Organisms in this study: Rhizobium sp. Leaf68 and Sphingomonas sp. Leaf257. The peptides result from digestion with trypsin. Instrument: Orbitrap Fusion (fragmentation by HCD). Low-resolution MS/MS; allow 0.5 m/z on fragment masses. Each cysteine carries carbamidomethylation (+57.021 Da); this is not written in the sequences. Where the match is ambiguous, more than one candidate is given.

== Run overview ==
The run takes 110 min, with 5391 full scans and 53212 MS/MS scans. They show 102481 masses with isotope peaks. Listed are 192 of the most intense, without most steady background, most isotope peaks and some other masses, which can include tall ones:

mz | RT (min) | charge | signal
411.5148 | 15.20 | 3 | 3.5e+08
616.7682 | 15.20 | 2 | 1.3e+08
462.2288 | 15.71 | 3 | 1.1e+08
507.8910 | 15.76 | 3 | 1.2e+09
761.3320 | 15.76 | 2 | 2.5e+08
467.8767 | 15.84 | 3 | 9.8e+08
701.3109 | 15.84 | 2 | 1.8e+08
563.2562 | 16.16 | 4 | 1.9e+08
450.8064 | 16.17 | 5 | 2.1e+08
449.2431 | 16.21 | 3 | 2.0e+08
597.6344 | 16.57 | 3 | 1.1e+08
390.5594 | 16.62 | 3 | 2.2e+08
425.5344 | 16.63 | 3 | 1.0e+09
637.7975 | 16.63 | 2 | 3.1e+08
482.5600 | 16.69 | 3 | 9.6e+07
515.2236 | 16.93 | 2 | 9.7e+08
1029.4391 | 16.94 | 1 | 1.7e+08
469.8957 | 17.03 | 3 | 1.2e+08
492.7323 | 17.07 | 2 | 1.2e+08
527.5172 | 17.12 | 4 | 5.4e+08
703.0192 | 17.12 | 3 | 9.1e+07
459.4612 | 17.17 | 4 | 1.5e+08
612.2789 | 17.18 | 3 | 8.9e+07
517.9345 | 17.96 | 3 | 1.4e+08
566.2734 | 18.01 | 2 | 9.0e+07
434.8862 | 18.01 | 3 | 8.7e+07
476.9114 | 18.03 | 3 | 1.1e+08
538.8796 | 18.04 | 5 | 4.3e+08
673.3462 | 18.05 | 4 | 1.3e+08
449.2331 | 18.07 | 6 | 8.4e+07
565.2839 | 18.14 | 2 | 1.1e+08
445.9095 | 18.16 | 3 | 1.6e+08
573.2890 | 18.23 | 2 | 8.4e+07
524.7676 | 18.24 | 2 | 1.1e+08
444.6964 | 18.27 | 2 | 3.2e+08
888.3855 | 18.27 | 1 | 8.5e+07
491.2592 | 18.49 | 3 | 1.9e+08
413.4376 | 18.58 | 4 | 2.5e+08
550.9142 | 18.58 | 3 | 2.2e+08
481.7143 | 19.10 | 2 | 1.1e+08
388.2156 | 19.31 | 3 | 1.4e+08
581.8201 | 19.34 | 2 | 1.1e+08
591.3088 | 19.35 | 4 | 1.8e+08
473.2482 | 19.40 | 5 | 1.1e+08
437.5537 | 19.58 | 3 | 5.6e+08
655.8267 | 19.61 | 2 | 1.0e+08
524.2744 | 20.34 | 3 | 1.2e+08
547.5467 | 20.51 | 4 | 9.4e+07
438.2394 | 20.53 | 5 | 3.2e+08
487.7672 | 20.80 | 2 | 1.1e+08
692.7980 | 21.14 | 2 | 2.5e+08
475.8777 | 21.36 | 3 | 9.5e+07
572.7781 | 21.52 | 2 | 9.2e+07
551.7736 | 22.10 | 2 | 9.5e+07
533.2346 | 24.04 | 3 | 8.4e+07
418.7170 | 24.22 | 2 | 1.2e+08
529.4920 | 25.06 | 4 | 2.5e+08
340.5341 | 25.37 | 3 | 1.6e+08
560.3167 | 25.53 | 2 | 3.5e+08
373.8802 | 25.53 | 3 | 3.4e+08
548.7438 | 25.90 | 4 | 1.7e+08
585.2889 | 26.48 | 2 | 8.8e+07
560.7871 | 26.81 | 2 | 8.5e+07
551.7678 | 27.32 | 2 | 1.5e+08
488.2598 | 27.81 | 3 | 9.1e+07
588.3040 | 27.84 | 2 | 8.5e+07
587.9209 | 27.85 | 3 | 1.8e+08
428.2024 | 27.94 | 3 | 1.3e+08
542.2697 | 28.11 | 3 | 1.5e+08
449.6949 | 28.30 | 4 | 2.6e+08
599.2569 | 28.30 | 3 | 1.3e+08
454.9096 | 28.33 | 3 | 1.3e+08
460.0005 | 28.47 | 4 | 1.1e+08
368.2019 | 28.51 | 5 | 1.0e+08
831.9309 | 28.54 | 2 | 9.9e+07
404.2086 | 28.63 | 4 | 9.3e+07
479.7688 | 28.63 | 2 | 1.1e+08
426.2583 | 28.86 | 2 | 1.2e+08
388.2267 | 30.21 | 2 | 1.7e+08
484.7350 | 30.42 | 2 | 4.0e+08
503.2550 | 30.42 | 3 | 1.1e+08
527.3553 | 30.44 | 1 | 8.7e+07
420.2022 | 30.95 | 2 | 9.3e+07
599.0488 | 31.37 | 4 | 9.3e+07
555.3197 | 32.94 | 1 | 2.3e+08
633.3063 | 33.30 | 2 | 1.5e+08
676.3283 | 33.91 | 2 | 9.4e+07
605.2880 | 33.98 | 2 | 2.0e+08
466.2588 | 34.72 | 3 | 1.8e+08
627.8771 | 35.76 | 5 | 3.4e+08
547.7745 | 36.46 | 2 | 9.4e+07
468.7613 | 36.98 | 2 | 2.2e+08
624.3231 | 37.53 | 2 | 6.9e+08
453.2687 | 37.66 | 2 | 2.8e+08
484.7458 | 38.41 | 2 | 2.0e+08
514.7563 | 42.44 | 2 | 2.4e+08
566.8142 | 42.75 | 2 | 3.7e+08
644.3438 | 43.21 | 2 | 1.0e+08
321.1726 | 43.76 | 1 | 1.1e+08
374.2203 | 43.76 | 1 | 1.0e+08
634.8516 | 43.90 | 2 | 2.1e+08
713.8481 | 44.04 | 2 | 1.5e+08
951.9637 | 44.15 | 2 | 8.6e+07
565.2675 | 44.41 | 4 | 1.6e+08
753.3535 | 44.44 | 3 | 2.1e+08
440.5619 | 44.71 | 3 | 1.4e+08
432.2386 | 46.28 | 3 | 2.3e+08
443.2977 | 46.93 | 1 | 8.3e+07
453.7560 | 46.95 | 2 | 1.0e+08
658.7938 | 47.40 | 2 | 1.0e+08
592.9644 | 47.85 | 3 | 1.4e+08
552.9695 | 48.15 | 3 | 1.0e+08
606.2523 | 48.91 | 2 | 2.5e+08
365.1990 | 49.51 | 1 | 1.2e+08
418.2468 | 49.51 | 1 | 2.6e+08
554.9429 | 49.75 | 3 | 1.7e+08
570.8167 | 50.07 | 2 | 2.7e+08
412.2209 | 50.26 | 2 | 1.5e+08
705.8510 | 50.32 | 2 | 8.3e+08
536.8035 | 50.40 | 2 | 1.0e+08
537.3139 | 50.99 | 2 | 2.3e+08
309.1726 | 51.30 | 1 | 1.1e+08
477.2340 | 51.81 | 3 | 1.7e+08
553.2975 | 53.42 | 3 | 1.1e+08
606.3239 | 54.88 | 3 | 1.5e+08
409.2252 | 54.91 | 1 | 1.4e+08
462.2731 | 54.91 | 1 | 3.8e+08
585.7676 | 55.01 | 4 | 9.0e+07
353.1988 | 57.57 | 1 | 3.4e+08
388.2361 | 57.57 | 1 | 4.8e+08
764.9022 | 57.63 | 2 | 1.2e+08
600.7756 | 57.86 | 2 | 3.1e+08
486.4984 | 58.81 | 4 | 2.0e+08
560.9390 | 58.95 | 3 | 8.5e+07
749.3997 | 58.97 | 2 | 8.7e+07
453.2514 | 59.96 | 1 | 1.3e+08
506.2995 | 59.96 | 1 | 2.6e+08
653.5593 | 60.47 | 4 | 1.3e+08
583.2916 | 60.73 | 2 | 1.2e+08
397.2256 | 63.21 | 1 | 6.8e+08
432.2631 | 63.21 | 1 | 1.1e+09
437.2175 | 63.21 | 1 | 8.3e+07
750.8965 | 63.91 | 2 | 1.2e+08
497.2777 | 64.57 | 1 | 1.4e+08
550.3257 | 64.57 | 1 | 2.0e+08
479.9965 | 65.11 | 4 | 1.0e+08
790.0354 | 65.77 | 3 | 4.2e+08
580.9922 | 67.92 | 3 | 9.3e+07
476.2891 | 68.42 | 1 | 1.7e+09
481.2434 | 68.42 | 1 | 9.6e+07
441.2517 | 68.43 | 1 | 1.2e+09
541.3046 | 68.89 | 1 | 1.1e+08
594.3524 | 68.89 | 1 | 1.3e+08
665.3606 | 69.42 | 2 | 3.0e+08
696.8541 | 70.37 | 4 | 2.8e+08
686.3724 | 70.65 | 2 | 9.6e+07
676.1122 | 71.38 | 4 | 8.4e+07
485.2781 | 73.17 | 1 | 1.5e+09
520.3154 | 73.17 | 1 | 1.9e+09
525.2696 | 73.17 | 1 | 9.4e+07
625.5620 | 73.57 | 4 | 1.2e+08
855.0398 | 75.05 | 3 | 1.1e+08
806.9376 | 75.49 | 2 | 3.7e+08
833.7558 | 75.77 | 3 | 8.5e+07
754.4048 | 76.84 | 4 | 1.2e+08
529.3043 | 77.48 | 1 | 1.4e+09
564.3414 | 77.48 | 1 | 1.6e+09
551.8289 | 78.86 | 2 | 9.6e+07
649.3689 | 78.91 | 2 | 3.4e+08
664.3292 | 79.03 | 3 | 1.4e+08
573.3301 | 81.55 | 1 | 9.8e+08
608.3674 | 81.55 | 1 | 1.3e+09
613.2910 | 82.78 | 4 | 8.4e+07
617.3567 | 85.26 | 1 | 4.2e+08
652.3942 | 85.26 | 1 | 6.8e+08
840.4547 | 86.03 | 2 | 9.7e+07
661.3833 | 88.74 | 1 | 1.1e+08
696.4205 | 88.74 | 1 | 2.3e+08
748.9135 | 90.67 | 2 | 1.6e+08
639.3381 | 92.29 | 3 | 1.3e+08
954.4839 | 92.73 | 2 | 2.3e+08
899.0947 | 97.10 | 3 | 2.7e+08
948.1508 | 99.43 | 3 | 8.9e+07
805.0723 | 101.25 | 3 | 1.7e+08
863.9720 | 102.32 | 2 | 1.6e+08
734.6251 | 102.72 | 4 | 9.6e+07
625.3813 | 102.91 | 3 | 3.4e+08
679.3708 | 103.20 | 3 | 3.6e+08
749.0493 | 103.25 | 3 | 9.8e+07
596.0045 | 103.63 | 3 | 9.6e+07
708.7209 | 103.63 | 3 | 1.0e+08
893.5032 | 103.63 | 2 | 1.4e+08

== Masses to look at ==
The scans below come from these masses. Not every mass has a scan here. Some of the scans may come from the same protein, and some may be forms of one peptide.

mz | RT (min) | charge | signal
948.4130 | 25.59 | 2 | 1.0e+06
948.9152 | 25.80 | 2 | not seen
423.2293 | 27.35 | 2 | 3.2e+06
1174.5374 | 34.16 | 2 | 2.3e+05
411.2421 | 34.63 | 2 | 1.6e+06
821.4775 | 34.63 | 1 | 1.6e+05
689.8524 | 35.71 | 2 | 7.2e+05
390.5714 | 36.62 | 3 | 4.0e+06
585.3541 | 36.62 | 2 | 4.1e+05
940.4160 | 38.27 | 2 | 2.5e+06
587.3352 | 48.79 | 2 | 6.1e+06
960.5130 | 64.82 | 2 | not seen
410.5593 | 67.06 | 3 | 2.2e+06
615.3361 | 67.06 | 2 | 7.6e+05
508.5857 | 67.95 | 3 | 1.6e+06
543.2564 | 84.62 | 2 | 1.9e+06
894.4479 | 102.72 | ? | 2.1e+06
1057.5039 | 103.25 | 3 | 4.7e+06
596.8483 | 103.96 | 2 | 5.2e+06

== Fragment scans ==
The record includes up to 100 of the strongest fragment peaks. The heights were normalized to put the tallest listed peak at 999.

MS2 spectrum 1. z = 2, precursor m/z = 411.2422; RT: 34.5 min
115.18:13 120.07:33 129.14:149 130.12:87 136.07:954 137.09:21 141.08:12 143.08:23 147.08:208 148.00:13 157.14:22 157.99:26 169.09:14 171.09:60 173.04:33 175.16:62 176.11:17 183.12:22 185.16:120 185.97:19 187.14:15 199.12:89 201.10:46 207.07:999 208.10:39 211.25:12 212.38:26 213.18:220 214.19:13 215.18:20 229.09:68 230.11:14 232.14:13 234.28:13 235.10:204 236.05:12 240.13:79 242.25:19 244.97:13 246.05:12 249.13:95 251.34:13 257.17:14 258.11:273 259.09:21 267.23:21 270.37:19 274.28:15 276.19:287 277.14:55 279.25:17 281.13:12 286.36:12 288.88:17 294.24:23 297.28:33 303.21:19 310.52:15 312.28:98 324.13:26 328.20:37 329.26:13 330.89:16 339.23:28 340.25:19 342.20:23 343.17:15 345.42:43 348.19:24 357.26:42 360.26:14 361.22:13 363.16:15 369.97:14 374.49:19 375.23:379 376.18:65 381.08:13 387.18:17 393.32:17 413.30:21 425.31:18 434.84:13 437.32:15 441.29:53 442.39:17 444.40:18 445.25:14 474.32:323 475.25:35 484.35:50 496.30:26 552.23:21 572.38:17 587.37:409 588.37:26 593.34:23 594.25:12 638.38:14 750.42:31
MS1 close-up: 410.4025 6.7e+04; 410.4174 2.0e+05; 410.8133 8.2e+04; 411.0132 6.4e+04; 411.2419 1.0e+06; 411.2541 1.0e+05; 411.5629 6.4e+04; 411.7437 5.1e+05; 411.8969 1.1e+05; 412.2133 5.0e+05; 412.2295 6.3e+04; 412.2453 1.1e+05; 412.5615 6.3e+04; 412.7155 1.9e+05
Peptide call: AYIVVEK [secure, 99%]
Fragment annotation:
y1-H2O	129.14
immonium Y	136.07
y1	147.08
a2	207.07
b2	235.10
y2-H2O	258.11
y2	276.19
y5++	294.24
b3	348.19
y3-H2O	357.26
y3	375.23
y3 isotope	376.18
y4	474.32
y4 isotope	475.25
y5	587.37
y5 isotope	588.37
y6	750.42

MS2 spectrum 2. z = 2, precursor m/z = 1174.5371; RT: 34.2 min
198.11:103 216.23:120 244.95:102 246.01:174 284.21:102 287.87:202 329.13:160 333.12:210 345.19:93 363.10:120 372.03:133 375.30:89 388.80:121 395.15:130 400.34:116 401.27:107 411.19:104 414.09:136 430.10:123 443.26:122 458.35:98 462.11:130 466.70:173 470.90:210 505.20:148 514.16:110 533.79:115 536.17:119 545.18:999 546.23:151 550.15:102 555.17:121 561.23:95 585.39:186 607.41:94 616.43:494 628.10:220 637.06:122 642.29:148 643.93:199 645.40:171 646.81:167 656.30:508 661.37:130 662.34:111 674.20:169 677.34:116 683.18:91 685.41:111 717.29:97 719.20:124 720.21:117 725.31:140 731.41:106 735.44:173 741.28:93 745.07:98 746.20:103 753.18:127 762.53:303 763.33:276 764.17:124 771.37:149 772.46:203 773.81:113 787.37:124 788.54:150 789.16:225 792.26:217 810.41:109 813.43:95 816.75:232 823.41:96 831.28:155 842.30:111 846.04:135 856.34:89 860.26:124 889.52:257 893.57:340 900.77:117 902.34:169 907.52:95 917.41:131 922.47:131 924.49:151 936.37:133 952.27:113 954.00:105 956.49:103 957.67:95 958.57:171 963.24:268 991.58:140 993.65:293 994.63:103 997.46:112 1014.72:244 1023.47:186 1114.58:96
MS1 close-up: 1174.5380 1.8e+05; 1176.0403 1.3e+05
Peptide call: no confident match

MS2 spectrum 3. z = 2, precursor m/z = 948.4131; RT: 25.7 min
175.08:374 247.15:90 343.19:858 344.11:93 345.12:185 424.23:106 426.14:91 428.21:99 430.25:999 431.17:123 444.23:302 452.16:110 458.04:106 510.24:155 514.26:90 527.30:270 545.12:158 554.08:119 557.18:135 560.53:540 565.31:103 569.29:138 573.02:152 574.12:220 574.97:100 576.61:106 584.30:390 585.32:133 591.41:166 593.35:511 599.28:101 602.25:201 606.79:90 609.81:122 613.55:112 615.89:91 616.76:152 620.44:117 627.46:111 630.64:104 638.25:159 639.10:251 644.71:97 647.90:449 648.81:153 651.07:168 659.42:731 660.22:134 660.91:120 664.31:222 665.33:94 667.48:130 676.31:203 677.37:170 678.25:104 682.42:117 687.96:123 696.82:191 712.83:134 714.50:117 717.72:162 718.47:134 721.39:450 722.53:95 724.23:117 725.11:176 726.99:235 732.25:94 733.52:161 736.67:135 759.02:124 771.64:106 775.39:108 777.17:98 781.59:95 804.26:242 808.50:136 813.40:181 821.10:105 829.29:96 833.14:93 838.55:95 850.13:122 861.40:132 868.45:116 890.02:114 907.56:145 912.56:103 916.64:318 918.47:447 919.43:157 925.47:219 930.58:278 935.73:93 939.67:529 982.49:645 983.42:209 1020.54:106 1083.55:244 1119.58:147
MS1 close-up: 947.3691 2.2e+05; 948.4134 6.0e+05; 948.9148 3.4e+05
Peptide call: VGDGDTGPNTGGM[Oxidation]GAYSPAR [secure, 99%]
Fragment annotation:
y1	175.08
y3	343.19
b5-H2O	426.14
y4	430.25
y4 isotope	431.17
b5	444.23
b6-H2O	527.30
b7-H2O	584.30
b7-H2O isotope	585.32
y5	593.35
b7	602.25
y13++	647.90
y6	664.31
y6 isotope	665.33
y7	721.39
y7 isotope	722.53
y15++	726.99
b9	813.40
y8	868.45
y9	925.47
precursor-H2O++	939.67
y10	982.49
y10 isotope	983.42
y11	1083.55

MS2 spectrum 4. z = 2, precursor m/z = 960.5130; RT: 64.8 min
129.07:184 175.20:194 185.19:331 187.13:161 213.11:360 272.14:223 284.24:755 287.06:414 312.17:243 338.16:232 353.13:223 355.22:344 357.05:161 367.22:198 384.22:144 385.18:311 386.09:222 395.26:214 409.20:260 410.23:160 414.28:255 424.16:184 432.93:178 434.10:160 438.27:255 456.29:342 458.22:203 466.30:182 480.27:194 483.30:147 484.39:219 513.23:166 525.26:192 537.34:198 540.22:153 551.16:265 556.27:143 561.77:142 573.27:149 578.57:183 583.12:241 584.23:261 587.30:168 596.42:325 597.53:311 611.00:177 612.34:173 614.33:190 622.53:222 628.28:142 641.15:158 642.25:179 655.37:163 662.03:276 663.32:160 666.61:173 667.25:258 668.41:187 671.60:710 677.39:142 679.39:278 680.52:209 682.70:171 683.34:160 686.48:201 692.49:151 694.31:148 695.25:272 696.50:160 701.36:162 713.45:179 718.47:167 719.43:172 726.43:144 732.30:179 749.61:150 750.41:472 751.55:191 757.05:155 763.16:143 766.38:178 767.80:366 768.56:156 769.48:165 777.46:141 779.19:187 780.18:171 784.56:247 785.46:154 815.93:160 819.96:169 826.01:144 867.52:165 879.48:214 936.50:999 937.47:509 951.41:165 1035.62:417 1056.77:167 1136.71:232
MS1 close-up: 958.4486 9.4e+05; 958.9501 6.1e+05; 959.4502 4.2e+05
Peptide call: VLAVTASAATVGEAQAAAYR [secure, 99%]
Fragment annotation:
y1	175.20
a2	185.19
b2	213.11
b3	284.24
y2	338.16
a4	355.22
y3	409.20
a5	456.29
b5-H2O	466.30
y4	480.27
b5	484.39
b6-H2O	537.34
y5	551.16
a7	614.33
b7	642.25
y6	679.39
b8	713.45
y7	750.41
y7 isotope	751.55
b9-H2O	766.38
b9	784.56
b9 isotope	785.46
b10-H2O	867.52
y8	879.48
y9	936.50
y9 isotope	937.47
y10	1035.62
y11	1136.71

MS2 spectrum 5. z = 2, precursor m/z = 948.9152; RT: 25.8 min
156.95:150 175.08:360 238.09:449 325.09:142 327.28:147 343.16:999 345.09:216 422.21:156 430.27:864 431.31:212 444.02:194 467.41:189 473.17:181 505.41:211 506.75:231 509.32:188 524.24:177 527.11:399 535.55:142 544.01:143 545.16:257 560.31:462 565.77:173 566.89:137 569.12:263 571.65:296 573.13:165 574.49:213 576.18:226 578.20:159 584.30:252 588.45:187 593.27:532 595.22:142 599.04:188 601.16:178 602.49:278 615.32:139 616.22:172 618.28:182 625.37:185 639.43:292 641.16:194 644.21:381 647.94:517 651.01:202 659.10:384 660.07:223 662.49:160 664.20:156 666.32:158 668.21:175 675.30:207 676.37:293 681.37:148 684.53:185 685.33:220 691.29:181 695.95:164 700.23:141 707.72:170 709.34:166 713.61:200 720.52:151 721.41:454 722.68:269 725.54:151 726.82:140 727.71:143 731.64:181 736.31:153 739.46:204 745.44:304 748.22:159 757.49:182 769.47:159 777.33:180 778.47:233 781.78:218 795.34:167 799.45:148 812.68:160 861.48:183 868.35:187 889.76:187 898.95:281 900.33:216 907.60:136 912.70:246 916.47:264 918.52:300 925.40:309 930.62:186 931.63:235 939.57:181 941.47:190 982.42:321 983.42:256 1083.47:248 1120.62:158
Peptide call: VGDGDTGPNTGGM[Oxidation]GAYSPAR as its M+1 isotope [secure, 99%]
Fragment annotation:
y1	175.08
y3	343.16
y4	430.27
y4 isotope	431.31
b6-H2O	527.11
b6	545.16
b7-H2O	584.30
y5	593.27
y13++	647.94
y6	664.20
y7	721.41
y15++	726.82
b9-H2O	795.34
y8	868.35
y9	925.40
precursor-H2O++	939.57
y10	982.42
y10 isotope	983.42
y11	1083.47

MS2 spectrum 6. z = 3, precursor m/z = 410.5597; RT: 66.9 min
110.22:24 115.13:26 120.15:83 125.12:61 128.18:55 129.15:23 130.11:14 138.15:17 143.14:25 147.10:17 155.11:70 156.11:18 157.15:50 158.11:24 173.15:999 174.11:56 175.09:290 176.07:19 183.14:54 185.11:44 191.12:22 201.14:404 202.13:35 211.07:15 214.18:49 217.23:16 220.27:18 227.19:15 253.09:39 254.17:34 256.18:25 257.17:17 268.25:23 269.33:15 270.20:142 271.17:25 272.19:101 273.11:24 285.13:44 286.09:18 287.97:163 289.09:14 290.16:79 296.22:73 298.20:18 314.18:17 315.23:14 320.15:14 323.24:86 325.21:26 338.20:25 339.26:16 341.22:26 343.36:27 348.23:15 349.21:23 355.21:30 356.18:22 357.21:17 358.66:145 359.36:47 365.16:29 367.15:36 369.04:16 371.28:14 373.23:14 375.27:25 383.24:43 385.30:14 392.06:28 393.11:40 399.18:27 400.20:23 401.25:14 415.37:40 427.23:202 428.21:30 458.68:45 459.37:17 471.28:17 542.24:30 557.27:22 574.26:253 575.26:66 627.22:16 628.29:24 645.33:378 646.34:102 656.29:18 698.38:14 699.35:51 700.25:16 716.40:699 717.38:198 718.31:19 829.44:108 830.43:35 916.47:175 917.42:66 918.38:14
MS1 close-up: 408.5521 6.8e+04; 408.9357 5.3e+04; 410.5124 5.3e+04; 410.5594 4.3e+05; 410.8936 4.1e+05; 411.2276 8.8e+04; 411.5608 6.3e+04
Peptide call: LSLSIAAFHDR [secure, 99%]
Fragment annotation:
immonium F	120.15
y1-H2O	157.15
a2	173.15
y1	175.09
b2-H2O	183.14
b2	201.14
y2-H2O	272.19
y4++	287.97
y2	290.16
b3-H2O	296.22
y5++	323.24
y6++	358.66
b4-H2O	383.24
y7++	415.37
y3	427.23
y3 isotope	428.21
y4-NH3	557.27
y4	574.26
y4 isotope	575.26
y5	645.33
y5 isotope	646.34
y6	716.40
y6 isotope	717.38
y7	829.44
y7 isotope	830.43
y8	916.47
y8 isotope	917.42

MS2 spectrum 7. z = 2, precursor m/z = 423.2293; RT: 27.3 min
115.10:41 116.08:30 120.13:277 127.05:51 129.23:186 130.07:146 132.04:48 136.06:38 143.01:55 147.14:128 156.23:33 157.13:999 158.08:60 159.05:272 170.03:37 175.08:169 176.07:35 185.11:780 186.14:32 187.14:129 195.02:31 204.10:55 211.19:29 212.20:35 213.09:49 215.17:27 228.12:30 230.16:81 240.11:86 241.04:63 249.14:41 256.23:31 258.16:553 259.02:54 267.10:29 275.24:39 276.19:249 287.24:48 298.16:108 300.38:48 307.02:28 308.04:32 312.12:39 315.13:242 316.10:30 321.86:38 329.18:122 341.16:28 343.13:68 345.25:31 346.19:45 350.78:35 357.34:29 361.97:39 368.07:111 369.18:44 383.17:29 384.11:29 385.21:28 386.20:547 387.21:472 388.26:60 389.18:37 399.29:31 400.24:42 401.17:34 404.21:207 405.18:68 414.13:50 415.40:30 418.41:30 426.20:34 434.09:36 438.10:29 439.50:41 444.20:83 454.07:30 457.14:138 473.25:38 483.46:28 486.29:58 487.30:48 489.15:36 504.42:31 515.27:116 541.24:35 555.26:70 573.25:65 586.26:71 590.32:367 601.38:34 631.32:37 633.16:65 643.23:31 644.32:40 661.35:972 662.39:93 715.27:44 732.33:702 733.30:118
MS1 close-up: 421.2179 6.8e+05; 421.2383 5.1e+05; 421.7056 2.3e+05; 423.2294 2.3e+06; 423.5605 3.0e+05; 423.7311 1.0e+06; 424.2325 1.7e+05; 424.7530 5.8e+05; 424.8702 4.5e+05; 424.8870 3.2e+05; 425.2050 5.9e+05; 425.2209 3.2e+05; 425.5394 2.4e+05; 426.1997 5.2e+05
Peptide call: IAAWQEK [probable, 95%]
Fragment annotation:
y1	147.14
a2	157.13
immonium W	159.05
b2	185.11
b3	256.23
y2-H2O	258.16
y2	276.19
y3-H2O	386.20
y3	404.21
y3 isotope	405.18
y4-NH3	573.25
y4	590.32
y5-NH3	644.32
y5	661.35
y5 isotope	662.39
y6	732.33
y6 isotope	733.30

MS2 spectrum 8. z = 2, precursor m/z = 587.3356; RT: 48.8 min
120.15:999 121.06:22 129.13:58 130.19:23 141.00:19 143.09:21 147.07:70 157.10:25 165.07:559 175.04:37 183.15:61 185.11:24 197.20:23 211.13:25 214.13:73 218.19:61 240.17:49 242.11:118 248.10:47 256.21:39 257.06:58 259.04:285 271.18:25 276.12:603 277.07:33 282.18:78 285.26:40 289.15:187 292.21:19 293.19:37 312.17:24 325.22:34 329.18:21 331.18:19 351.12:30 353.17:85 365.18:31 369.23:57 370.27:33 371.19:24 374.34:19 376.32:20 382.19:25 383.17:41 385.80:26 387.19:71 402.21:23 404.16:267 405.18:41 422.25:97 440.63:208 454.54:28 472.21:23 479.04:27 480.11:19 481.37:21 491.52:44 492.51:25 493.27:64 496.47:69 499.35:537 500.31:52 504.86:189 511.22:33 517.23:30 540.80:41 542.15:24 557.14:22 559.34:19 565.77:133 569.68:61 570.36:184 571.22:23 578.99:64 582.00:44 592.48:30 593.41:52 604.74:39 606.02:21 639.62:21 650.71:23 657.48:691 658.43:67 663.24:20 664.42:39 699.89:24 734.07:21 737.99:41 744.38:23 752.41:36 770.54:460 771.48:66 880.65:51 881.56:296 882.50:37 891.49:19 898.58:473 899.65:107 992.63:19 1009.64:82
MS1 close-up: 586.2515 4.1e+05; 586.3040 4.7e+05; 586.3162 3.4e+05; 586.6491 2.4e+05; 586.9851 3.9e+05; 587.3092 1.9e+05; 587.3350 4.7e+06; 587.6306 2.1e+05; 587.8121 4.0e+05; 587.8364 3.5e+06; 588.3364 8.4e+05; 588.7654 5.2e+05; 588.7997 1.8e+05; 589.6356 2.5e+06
Peptide call: FQQLSAPIAAK [secure, 99%]
Fragment annotation:
y1-H2O	129.13
y1	147.07
y2	218.19
a2	248.10
b2-NH3	259.04
y3-H2O	271.18
b2	276.12
y3	289.15
b3-NH3	387.19
y4	402.21
b3	404.16
b3 isotope	405.18
y5	499.35
y10-H2O++	504.86
b4	517.23
y6	570.36
y6 isotope	571.22
y7	657.48
y7 isotope	658.43
y8	770.54
y8 isotope	771.48
y9-NH3	881.56
y9-NH3 isotope	882.50
y9	898.58
y9 isotope	899.65
b10-H2O or y10-NH3	1009.64

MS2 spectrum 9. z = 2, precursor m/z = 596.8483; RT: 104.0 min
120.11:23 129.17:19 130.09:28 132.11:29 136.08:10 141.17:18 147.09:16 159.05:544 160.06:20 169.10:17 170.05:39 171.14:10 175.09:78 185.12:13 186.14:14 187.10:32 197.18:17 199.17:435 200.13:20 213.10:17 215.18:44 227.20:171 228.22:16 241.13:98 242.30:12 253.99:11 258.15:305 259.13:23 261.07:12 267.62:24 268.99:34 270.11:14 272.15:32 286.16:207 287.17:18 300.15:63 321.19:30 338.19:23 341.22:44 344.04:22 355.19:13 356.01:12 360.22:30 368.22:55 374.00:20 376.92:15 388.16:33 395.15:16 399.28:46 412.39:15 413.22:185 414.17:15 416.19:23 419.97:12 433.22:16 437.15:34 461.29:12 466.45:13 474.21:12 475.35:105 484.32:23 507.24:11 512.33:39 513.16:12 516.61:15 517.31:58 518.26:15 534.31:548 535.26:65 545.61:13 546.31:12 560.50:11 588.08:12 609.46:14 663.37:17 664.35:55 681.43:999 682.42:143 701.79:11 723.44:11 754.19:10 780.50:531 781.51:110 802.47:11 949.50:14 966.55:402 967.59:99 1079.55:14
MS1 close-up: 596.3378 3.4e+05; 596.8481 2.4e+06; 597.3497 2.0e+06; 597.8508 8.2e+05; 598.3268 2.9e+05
Peptide call: LLWVFPVYR [secure, 99%]
Fragment annotation:
immonium F	120.11
immonium W	159.05
y1	175.09
a2	199.17
b2	227.20
y4++	267.62
y2-NH3	321.19
y2	338.19
y5++	341.22
b3	413.22
b3 isotope	414.17
y3	437.15
b4	512.33
b4 isotope	513.16
y4-NH3	517.31
y4-NH3 isotope	518.26
y4	534.31
y4 isotope	535.26
y5-NH3	664.35
y5	681.43
y5 isotope	682.42
y6	780.50
y6 isotope	781.51
y7	966.55
y7 isotope	967.59

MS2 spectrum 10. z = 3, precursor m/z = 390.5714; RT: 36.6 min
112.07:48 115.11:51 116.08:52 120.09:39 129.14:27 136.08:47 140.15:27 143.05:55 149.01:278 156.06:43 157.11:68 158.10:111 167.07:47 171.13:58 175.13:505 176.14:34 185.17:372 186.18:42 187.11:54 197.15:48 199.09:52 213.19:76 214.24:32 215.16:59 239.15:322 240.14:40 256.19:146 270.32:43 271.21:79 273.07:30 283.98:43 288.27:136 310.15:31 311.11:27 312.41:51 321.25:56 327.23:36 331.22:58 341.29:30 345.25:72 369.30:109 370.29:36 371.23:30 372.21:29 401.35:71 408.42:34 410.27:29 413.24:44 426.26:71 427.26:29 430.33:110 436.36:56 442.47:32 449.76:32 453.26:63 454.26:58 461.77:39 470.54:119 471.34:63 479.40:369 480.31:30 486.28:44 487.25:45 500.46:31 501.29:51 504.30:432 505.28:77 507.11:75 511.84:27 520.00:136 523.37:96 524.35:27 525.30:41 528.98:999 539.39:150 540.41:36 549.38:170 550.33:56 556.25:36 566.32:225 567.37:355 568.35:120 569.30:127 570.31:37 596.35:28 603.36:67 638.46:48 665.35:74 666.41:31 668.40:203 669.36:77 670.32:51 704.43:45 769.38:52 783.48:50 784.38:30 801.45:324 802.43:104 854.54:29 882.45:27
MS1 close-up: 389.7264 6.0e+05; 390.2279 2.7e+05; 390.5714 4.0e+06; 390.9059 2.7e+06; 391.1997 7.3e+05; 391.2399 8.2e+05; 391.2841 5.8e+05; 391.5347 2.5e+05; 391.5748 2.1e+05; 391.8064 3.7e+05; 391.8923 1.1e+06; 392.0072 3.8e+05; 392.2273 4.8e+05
Peptide call: IVRPTVDTLR [secure, 99%]
Fragment annotation:
y1-NH3	158.10
y1	175.13
a2 or b3++	185.17
b2	213.19
y2	288.27
a3	341.29
b3	369.30
b3 isotope	370.29
y8++	479.40
y4-H2O	486.28
y4	504.30
y4 isotope	505.28
y9-H2O++	520.00
y9++	528.98
a5	539.39
b5-H2O	549.38
b5	567.37
b5 isotope	568.35
y5	603.36
y6	704.43
y7	801.45
y7 isotope	802.43
b8	882.45

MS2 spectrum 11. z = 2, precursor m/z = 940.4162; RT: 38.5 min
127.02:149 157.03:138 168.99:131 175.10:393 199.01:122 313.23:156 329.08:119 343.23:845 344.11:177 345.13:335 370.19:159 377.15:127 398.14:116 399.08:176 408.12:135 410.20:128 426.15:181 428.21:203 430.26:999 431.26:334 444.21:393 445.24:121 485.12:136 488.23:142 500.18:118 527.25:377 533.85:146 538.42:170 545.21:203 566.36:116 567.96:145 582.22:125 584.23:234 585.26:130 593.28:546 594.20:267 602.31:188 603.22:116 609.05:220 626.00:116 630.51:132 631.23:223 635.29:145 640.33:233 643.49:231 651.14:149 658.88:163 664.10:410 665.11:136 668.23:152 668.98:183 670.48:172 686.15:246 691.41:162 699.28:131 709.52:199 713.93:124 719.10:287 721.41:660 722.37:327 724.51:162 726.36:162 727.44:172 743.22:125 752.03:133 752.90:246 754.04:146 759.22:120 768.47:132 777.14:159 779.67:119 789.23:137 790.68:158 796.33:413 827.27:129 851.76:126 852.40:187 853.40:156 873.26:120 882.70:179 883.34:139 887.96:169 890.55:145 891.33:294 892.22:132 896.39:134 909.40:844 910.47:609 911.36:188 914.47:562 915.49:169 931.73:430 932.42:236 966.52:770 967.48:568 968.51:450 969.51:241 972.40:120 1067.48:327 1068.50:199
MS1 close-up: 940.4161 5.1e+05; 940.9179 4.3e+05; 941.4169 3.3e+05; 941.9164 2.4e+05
Compared with scan 3, the neutral mass is about 15.99 Da lighter. Shared peaks include that scan's b5, b7, y1, y3, y4, y5 and y7. Moved by the same mass: scan 3's y8 to 852.40, y9 to 909.40, y10 to 966.52, y11 to 1067.48.
Peptide call: VGDGDTGPNTGGMGAYSPAR [secure, 99%]
Fragment annotation:
b2	157.03
y1	175.10
b4	329.08
y3	343.23
b5-H2O	426.15
y4	430.26
y4 isotope	431.26
b5	444.21
b5 isotope	445.24
b6-H2O	527.25
b6	545.21
b7-H2O	584.23
y5	593.28
y5 isotope	594.20
b7	602.31
b8	699.28
y7	721.41
y7 isotope	722.37
b9-NH3	796.33
y8	852.40
b10-H2O	896.39
y9	909.40
y9 isotope	910.47
b10	914.47
b10 isotope	915.49
precursor-H2O++	931.73
y10	966.52
y10 isotope	967.48
y11	1067.48
y11 isotope	1068.50

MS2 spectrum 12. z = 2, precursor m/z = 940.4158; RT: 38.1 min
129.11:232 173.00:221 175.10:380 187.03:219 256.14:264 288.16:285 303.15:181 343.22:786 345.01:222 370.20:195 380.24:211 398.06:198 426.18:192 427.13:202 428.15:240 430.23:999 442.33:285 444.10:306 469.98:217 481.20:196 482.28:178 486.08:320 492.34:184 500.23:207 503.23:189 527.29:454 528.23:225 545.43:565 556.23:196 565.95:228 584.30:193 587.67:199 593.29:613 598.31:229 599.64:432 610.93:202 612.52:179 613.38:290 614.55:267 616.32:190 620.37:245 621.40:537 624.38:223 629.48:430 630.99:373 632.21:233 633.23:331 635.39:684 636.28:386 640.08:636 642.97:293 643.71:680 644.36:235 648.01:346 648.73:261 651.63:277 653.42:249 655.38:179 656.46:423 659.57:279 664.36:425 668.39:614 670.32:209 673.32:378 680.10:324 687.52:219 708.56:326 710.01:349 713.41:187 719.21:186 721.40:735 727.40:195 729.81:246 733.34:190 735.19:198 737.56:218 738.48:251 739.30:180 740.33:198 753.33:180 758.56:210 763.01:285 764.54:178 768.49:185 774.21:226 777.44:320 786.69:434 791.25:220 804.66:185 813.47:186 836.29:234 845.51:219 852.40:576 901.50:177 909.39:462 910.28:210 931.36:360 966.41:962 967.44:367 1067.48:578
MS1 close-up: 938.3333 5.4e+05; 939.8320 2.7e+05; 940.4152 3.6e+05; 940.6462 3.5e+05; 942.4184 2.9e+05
Same precursor as scan 11 and at about the same time. Recurring here: that scan's y3, y4, y5, y7, y8, y9, y10 and y11.
Peptide call: VGDGDTGPNTGGMGAYSPAR [secure, 99%]
Fragment annotation:
a2	129.11
y1	175.10
y3	343.22
b5-H2O	426.18
y4	430.23
b5	444.10
b6-H2O	527.29
b7-H2O	584.30
y5	593.29
y13++	640.08
y6	664.36
y14++	668.39
y7	721.40
b9	813.47
y8	852.40
y9	909.39
y9 isotope	910.28
precursor-H2O++	931.36
y10	966.41
y10 isotope	967.44
y11	1067.48

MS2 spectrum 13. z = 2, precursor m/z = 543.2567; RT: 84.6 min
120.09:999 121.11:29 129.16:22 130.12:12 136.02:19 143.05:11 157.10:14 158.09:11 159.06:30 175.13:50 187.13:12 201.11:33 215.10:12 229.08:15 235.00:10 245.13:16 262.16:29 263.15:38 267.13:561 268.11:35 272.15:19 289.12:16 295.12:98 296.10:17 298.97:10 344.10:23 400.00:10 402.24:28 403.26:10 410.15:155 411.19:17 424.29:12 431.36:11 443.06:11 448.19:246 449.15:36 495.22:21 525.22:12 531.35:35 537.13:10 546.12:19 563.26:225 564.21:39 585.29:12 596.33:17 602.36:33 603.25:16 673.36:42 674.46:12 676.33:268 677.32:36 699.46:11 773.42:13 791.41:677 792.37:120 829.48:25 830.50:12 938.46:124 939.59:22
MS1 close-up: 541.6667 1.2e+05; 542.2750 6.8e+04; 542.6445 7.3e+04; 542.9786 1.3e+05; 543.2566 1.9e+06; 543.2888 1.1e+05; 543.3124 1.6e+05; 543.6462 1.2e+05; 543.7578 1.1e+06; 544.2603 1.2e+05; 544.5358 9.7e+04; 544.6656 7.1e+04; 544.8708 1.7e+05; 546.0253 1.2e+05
Peptide call: FFDIDWSR [secure, 99%]
Fragment annotation:
immonium W	159.06
y1	175.13
y2	262.16
a2	267.13
b2	295.12
b3	410.15
b3 isotope	411.19
y3	448.19
y3 isotope	449.15
a4	495.22
y4	563.26
y4 isotope	564.21
y5	676.33
y5 isotope	677.32
y6	791.41
y6 isotope	792.37
y7	938.46
y7 isotope	939.59

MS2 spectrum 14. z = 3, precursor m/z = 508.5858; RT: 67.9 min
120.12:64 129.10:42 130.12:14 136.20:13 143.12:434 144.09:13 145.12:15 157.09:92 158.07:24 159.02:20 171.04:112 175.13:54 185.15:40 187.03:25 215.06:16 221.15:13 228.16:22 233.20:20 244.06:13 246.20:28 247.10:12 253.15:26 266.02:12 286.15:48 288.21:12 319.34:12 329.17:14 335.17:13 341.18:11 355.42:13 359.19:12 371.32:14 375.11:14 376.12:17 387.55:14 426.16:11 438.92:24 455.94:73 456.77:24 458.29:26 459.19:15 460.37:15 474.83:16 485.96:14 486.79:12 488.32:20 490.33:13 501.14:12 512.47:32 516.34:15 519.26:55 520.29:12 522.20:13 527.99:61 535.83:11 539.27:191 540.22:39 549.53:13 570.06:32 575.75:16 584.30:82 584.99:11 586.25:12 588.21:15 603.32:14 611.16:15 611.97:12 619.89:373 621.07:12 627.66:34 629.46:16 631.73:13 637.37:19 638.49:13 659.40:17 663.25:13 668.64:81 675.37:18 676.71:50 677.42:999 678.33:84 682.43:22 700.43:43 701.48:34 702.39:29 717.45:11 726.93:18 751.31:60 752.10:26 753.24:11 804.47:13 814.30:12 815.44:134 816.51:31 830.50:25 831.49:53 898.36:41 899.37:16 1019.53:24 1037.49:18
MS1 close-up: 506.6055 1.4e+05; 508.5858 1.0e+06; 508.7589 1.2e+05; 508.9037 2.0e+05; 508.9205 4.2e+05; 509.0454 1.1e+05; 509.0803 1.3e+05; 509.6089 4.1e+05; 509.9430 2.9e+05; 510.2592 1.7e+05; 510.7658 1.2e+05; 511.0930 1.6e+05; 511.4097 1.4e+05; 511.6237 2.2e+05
Peptide call: AVDAIRFPDGFCR [secure, 99%]
Fragment annotation:
immonium F	120.12
a2	143.12
y1-H2O	157.09
b2	171.04
y1	175.13
b3	286.15
y8++	527.99
y4	539.27
y4 isotope	540.22
y9++	584.30
y10++	619.89
y11-H2O++ or y11-NH3++	668.64
y11++	677.42
y6	751.31
y7	898.36
y7 isotope	899.37

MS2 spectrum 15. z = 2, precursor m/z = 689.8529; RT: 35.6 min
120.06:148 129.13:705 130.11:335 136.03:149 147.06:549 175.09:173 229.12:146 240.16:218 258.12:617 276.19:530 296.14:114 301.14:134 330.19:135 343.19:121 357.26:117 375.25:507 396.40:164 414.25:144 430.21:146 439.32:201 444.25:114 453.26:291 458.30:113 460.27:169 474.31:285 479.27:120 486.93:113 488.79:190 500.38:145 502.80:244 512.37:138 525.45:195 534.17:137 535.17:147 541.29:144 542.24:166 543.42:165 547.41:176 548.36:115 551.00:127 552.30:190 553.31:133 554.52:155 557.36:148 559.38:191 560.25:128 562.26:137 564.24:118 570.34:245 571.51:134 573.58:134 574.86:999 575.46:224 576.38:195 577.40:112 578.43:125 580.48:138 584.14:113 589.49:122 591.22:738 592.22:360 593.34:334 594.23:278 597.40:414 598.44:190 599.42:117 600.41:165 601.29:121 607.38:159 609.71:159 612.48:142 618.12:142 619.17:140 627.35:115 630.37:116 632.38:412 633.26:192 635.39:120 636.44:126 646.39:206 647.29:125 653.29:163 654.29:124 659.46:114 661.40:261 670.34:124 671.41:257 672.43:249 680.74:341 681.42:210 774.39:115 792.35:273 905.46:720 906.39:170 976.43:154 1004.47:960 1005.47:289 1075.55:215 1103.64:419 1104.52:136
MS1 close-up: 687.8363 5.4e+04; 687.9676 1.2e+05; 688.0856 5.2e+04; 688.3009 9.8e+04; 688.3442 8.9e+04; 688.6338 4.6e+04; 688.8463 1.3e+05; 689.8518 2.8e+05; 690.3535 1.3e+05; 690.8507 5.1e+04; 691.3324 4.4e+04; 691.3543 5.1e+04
Relative to scan 1, this peptide measures about 557.22 Da heavier. Recurring here: that scan's y1, y2, y3 and y4. Moved by the same mass: that scan's b2 to 792.35 (b7 here), b3 to 905.46 (b8 here).
Peptide call: DDGNRAYIVVEK [probable, 90%]
Fragment annotation:
y1-H2O	129.13
immonium Y	136.03
y1	147.06
y2-H2O	258.12
y2	276.19
y3-H2O	357.26
y3	375.25
y4	474.31
b5-NH3	541.29
y5-NH3	570.34
y10++	574.86
y11++	632.38
precursor-H2O++	680.74
b7	792.35
b8	905.46
b8 isotope	906.39
b9	1004.47
b9 isotope	1005.47
b10	1103.64
b10 isotope	1104.52

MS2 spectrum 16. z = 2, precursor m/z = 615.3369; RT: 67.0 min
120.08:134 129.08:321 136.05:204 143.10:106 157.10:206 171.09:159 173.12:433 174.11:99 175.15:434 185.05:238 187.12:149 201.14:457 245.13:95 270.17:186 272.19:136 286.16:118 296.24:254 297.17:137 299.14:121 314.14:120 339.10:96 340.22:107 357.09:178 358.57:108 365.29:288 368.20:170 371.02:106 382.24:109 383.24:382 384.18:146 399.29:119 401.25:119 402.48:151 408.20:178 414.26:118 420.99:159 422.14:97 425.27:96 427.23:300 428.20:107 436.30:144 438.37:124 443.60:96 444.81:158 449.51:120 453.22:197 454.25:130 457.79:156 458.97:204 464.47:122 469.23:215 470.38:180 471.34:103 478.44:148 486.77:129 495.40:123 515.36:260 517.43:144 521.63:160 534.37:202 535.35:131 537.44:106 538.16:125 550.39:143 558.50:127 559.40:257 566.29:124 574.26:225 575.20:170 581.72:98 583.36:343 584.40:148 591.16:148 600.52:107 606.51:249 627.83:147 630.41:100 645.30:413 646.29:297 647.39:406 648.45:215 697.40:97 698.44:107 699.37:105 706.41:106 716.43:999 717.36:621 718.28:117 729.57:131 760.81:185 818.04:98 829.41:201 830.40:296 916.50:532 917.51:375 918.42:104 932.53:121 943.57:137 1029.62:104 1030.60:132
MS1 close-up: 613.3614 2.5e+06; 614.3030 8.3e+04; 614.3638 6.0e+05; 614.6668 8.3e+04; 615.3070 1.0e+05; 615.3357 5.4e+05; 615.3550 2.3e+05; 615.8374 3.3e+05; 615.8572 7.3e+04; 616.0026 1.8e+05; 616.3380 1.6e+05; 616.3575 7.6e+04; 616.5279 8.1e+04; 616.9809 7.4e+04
The same neutral mass as scan 6, at another charge and at about the same time. Shared peaks include that scan's b2, y1, y3, y4, y5, y6, y7 and y8.
Peptide call: LSLSIAAFHDR [secure, 99%]
Fragment annotation:
immonium F	120.08
y1-H2O	157.10
a2	173.12
y1	175.15
b2	201.14
y2-H2O	272.19
a3	286.16
b3-H2O	296.24
b3	314.14
b4-H2O	383.24
b4	401.25
y3	427.23
y3 isotope	428.20
y4	574.26
precursor-H2O++	606.51
y5	645.30
y6	716.43
y7	829.41
y8	916.50
y8 isotope	917.51
y9	1029.62

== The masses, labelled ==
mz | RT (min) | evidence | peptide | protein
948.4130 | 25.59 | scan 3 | VGDGDTGPNTGGM[Oxidation]GAYSPAR | purD
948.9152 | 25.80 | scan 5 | VGDGDTGPNTGGM[Oxidation]GAYSPAR as its M+1 isotope | purD
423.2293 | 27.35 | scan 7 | IAAWQEK | a variant or close relative of treY
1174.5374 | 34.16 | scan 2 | no label | -
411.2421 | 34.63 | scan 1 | AYIVVEK | treY
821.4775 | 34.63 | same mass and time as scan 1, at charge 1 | AYIVVEK | treY
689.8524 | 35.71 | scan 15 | DDGNRAYIVVEK | treY
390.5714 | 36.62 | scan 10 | IVRPTVDTLR | purD
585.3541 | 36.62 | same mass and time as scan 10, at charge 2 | IVRPTVDTLR | purD
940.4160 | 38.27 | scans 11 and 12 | VGDGDTGPNTGGMGAYSPAR | purD
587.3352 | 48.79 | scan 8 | FQQLSAPIAAK | treY
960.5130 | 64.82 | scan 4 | VLAVTASAATVGEAQAAAYR | purD
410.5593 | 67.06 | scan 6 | LSLSIAAFHDR | treY
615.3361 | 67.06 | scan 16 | LSLSIAAFHDR | treY
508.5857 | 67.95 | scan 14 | AVDAIRFPDGFCR | purD
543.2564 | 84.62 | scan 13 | FFDIDWSR | a variant or close relative of treY
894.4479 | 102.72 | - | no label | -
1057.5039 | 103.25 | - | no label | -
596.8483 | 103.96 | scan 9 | LLWVFPVYR | treY

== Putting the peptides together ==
- Scans 1, 6, 7, 8, 9, 13, 15 and 16: 7 peptides of Malto-oligosyltrehalose synthase (treY, A0ABU5LKU9, Sphingomonas sanguinis) or of its close relatives.
- Scans 3, 4, 5, 10, 11, 12 and 14: 4 peptides of Phosphoribosylamine--glycine ligase (purD, A0A7Y7QYK9, Sphingomonas sanguinis). These scans cover residues 212-231, 245-254 and 377-409 of its 425 residues.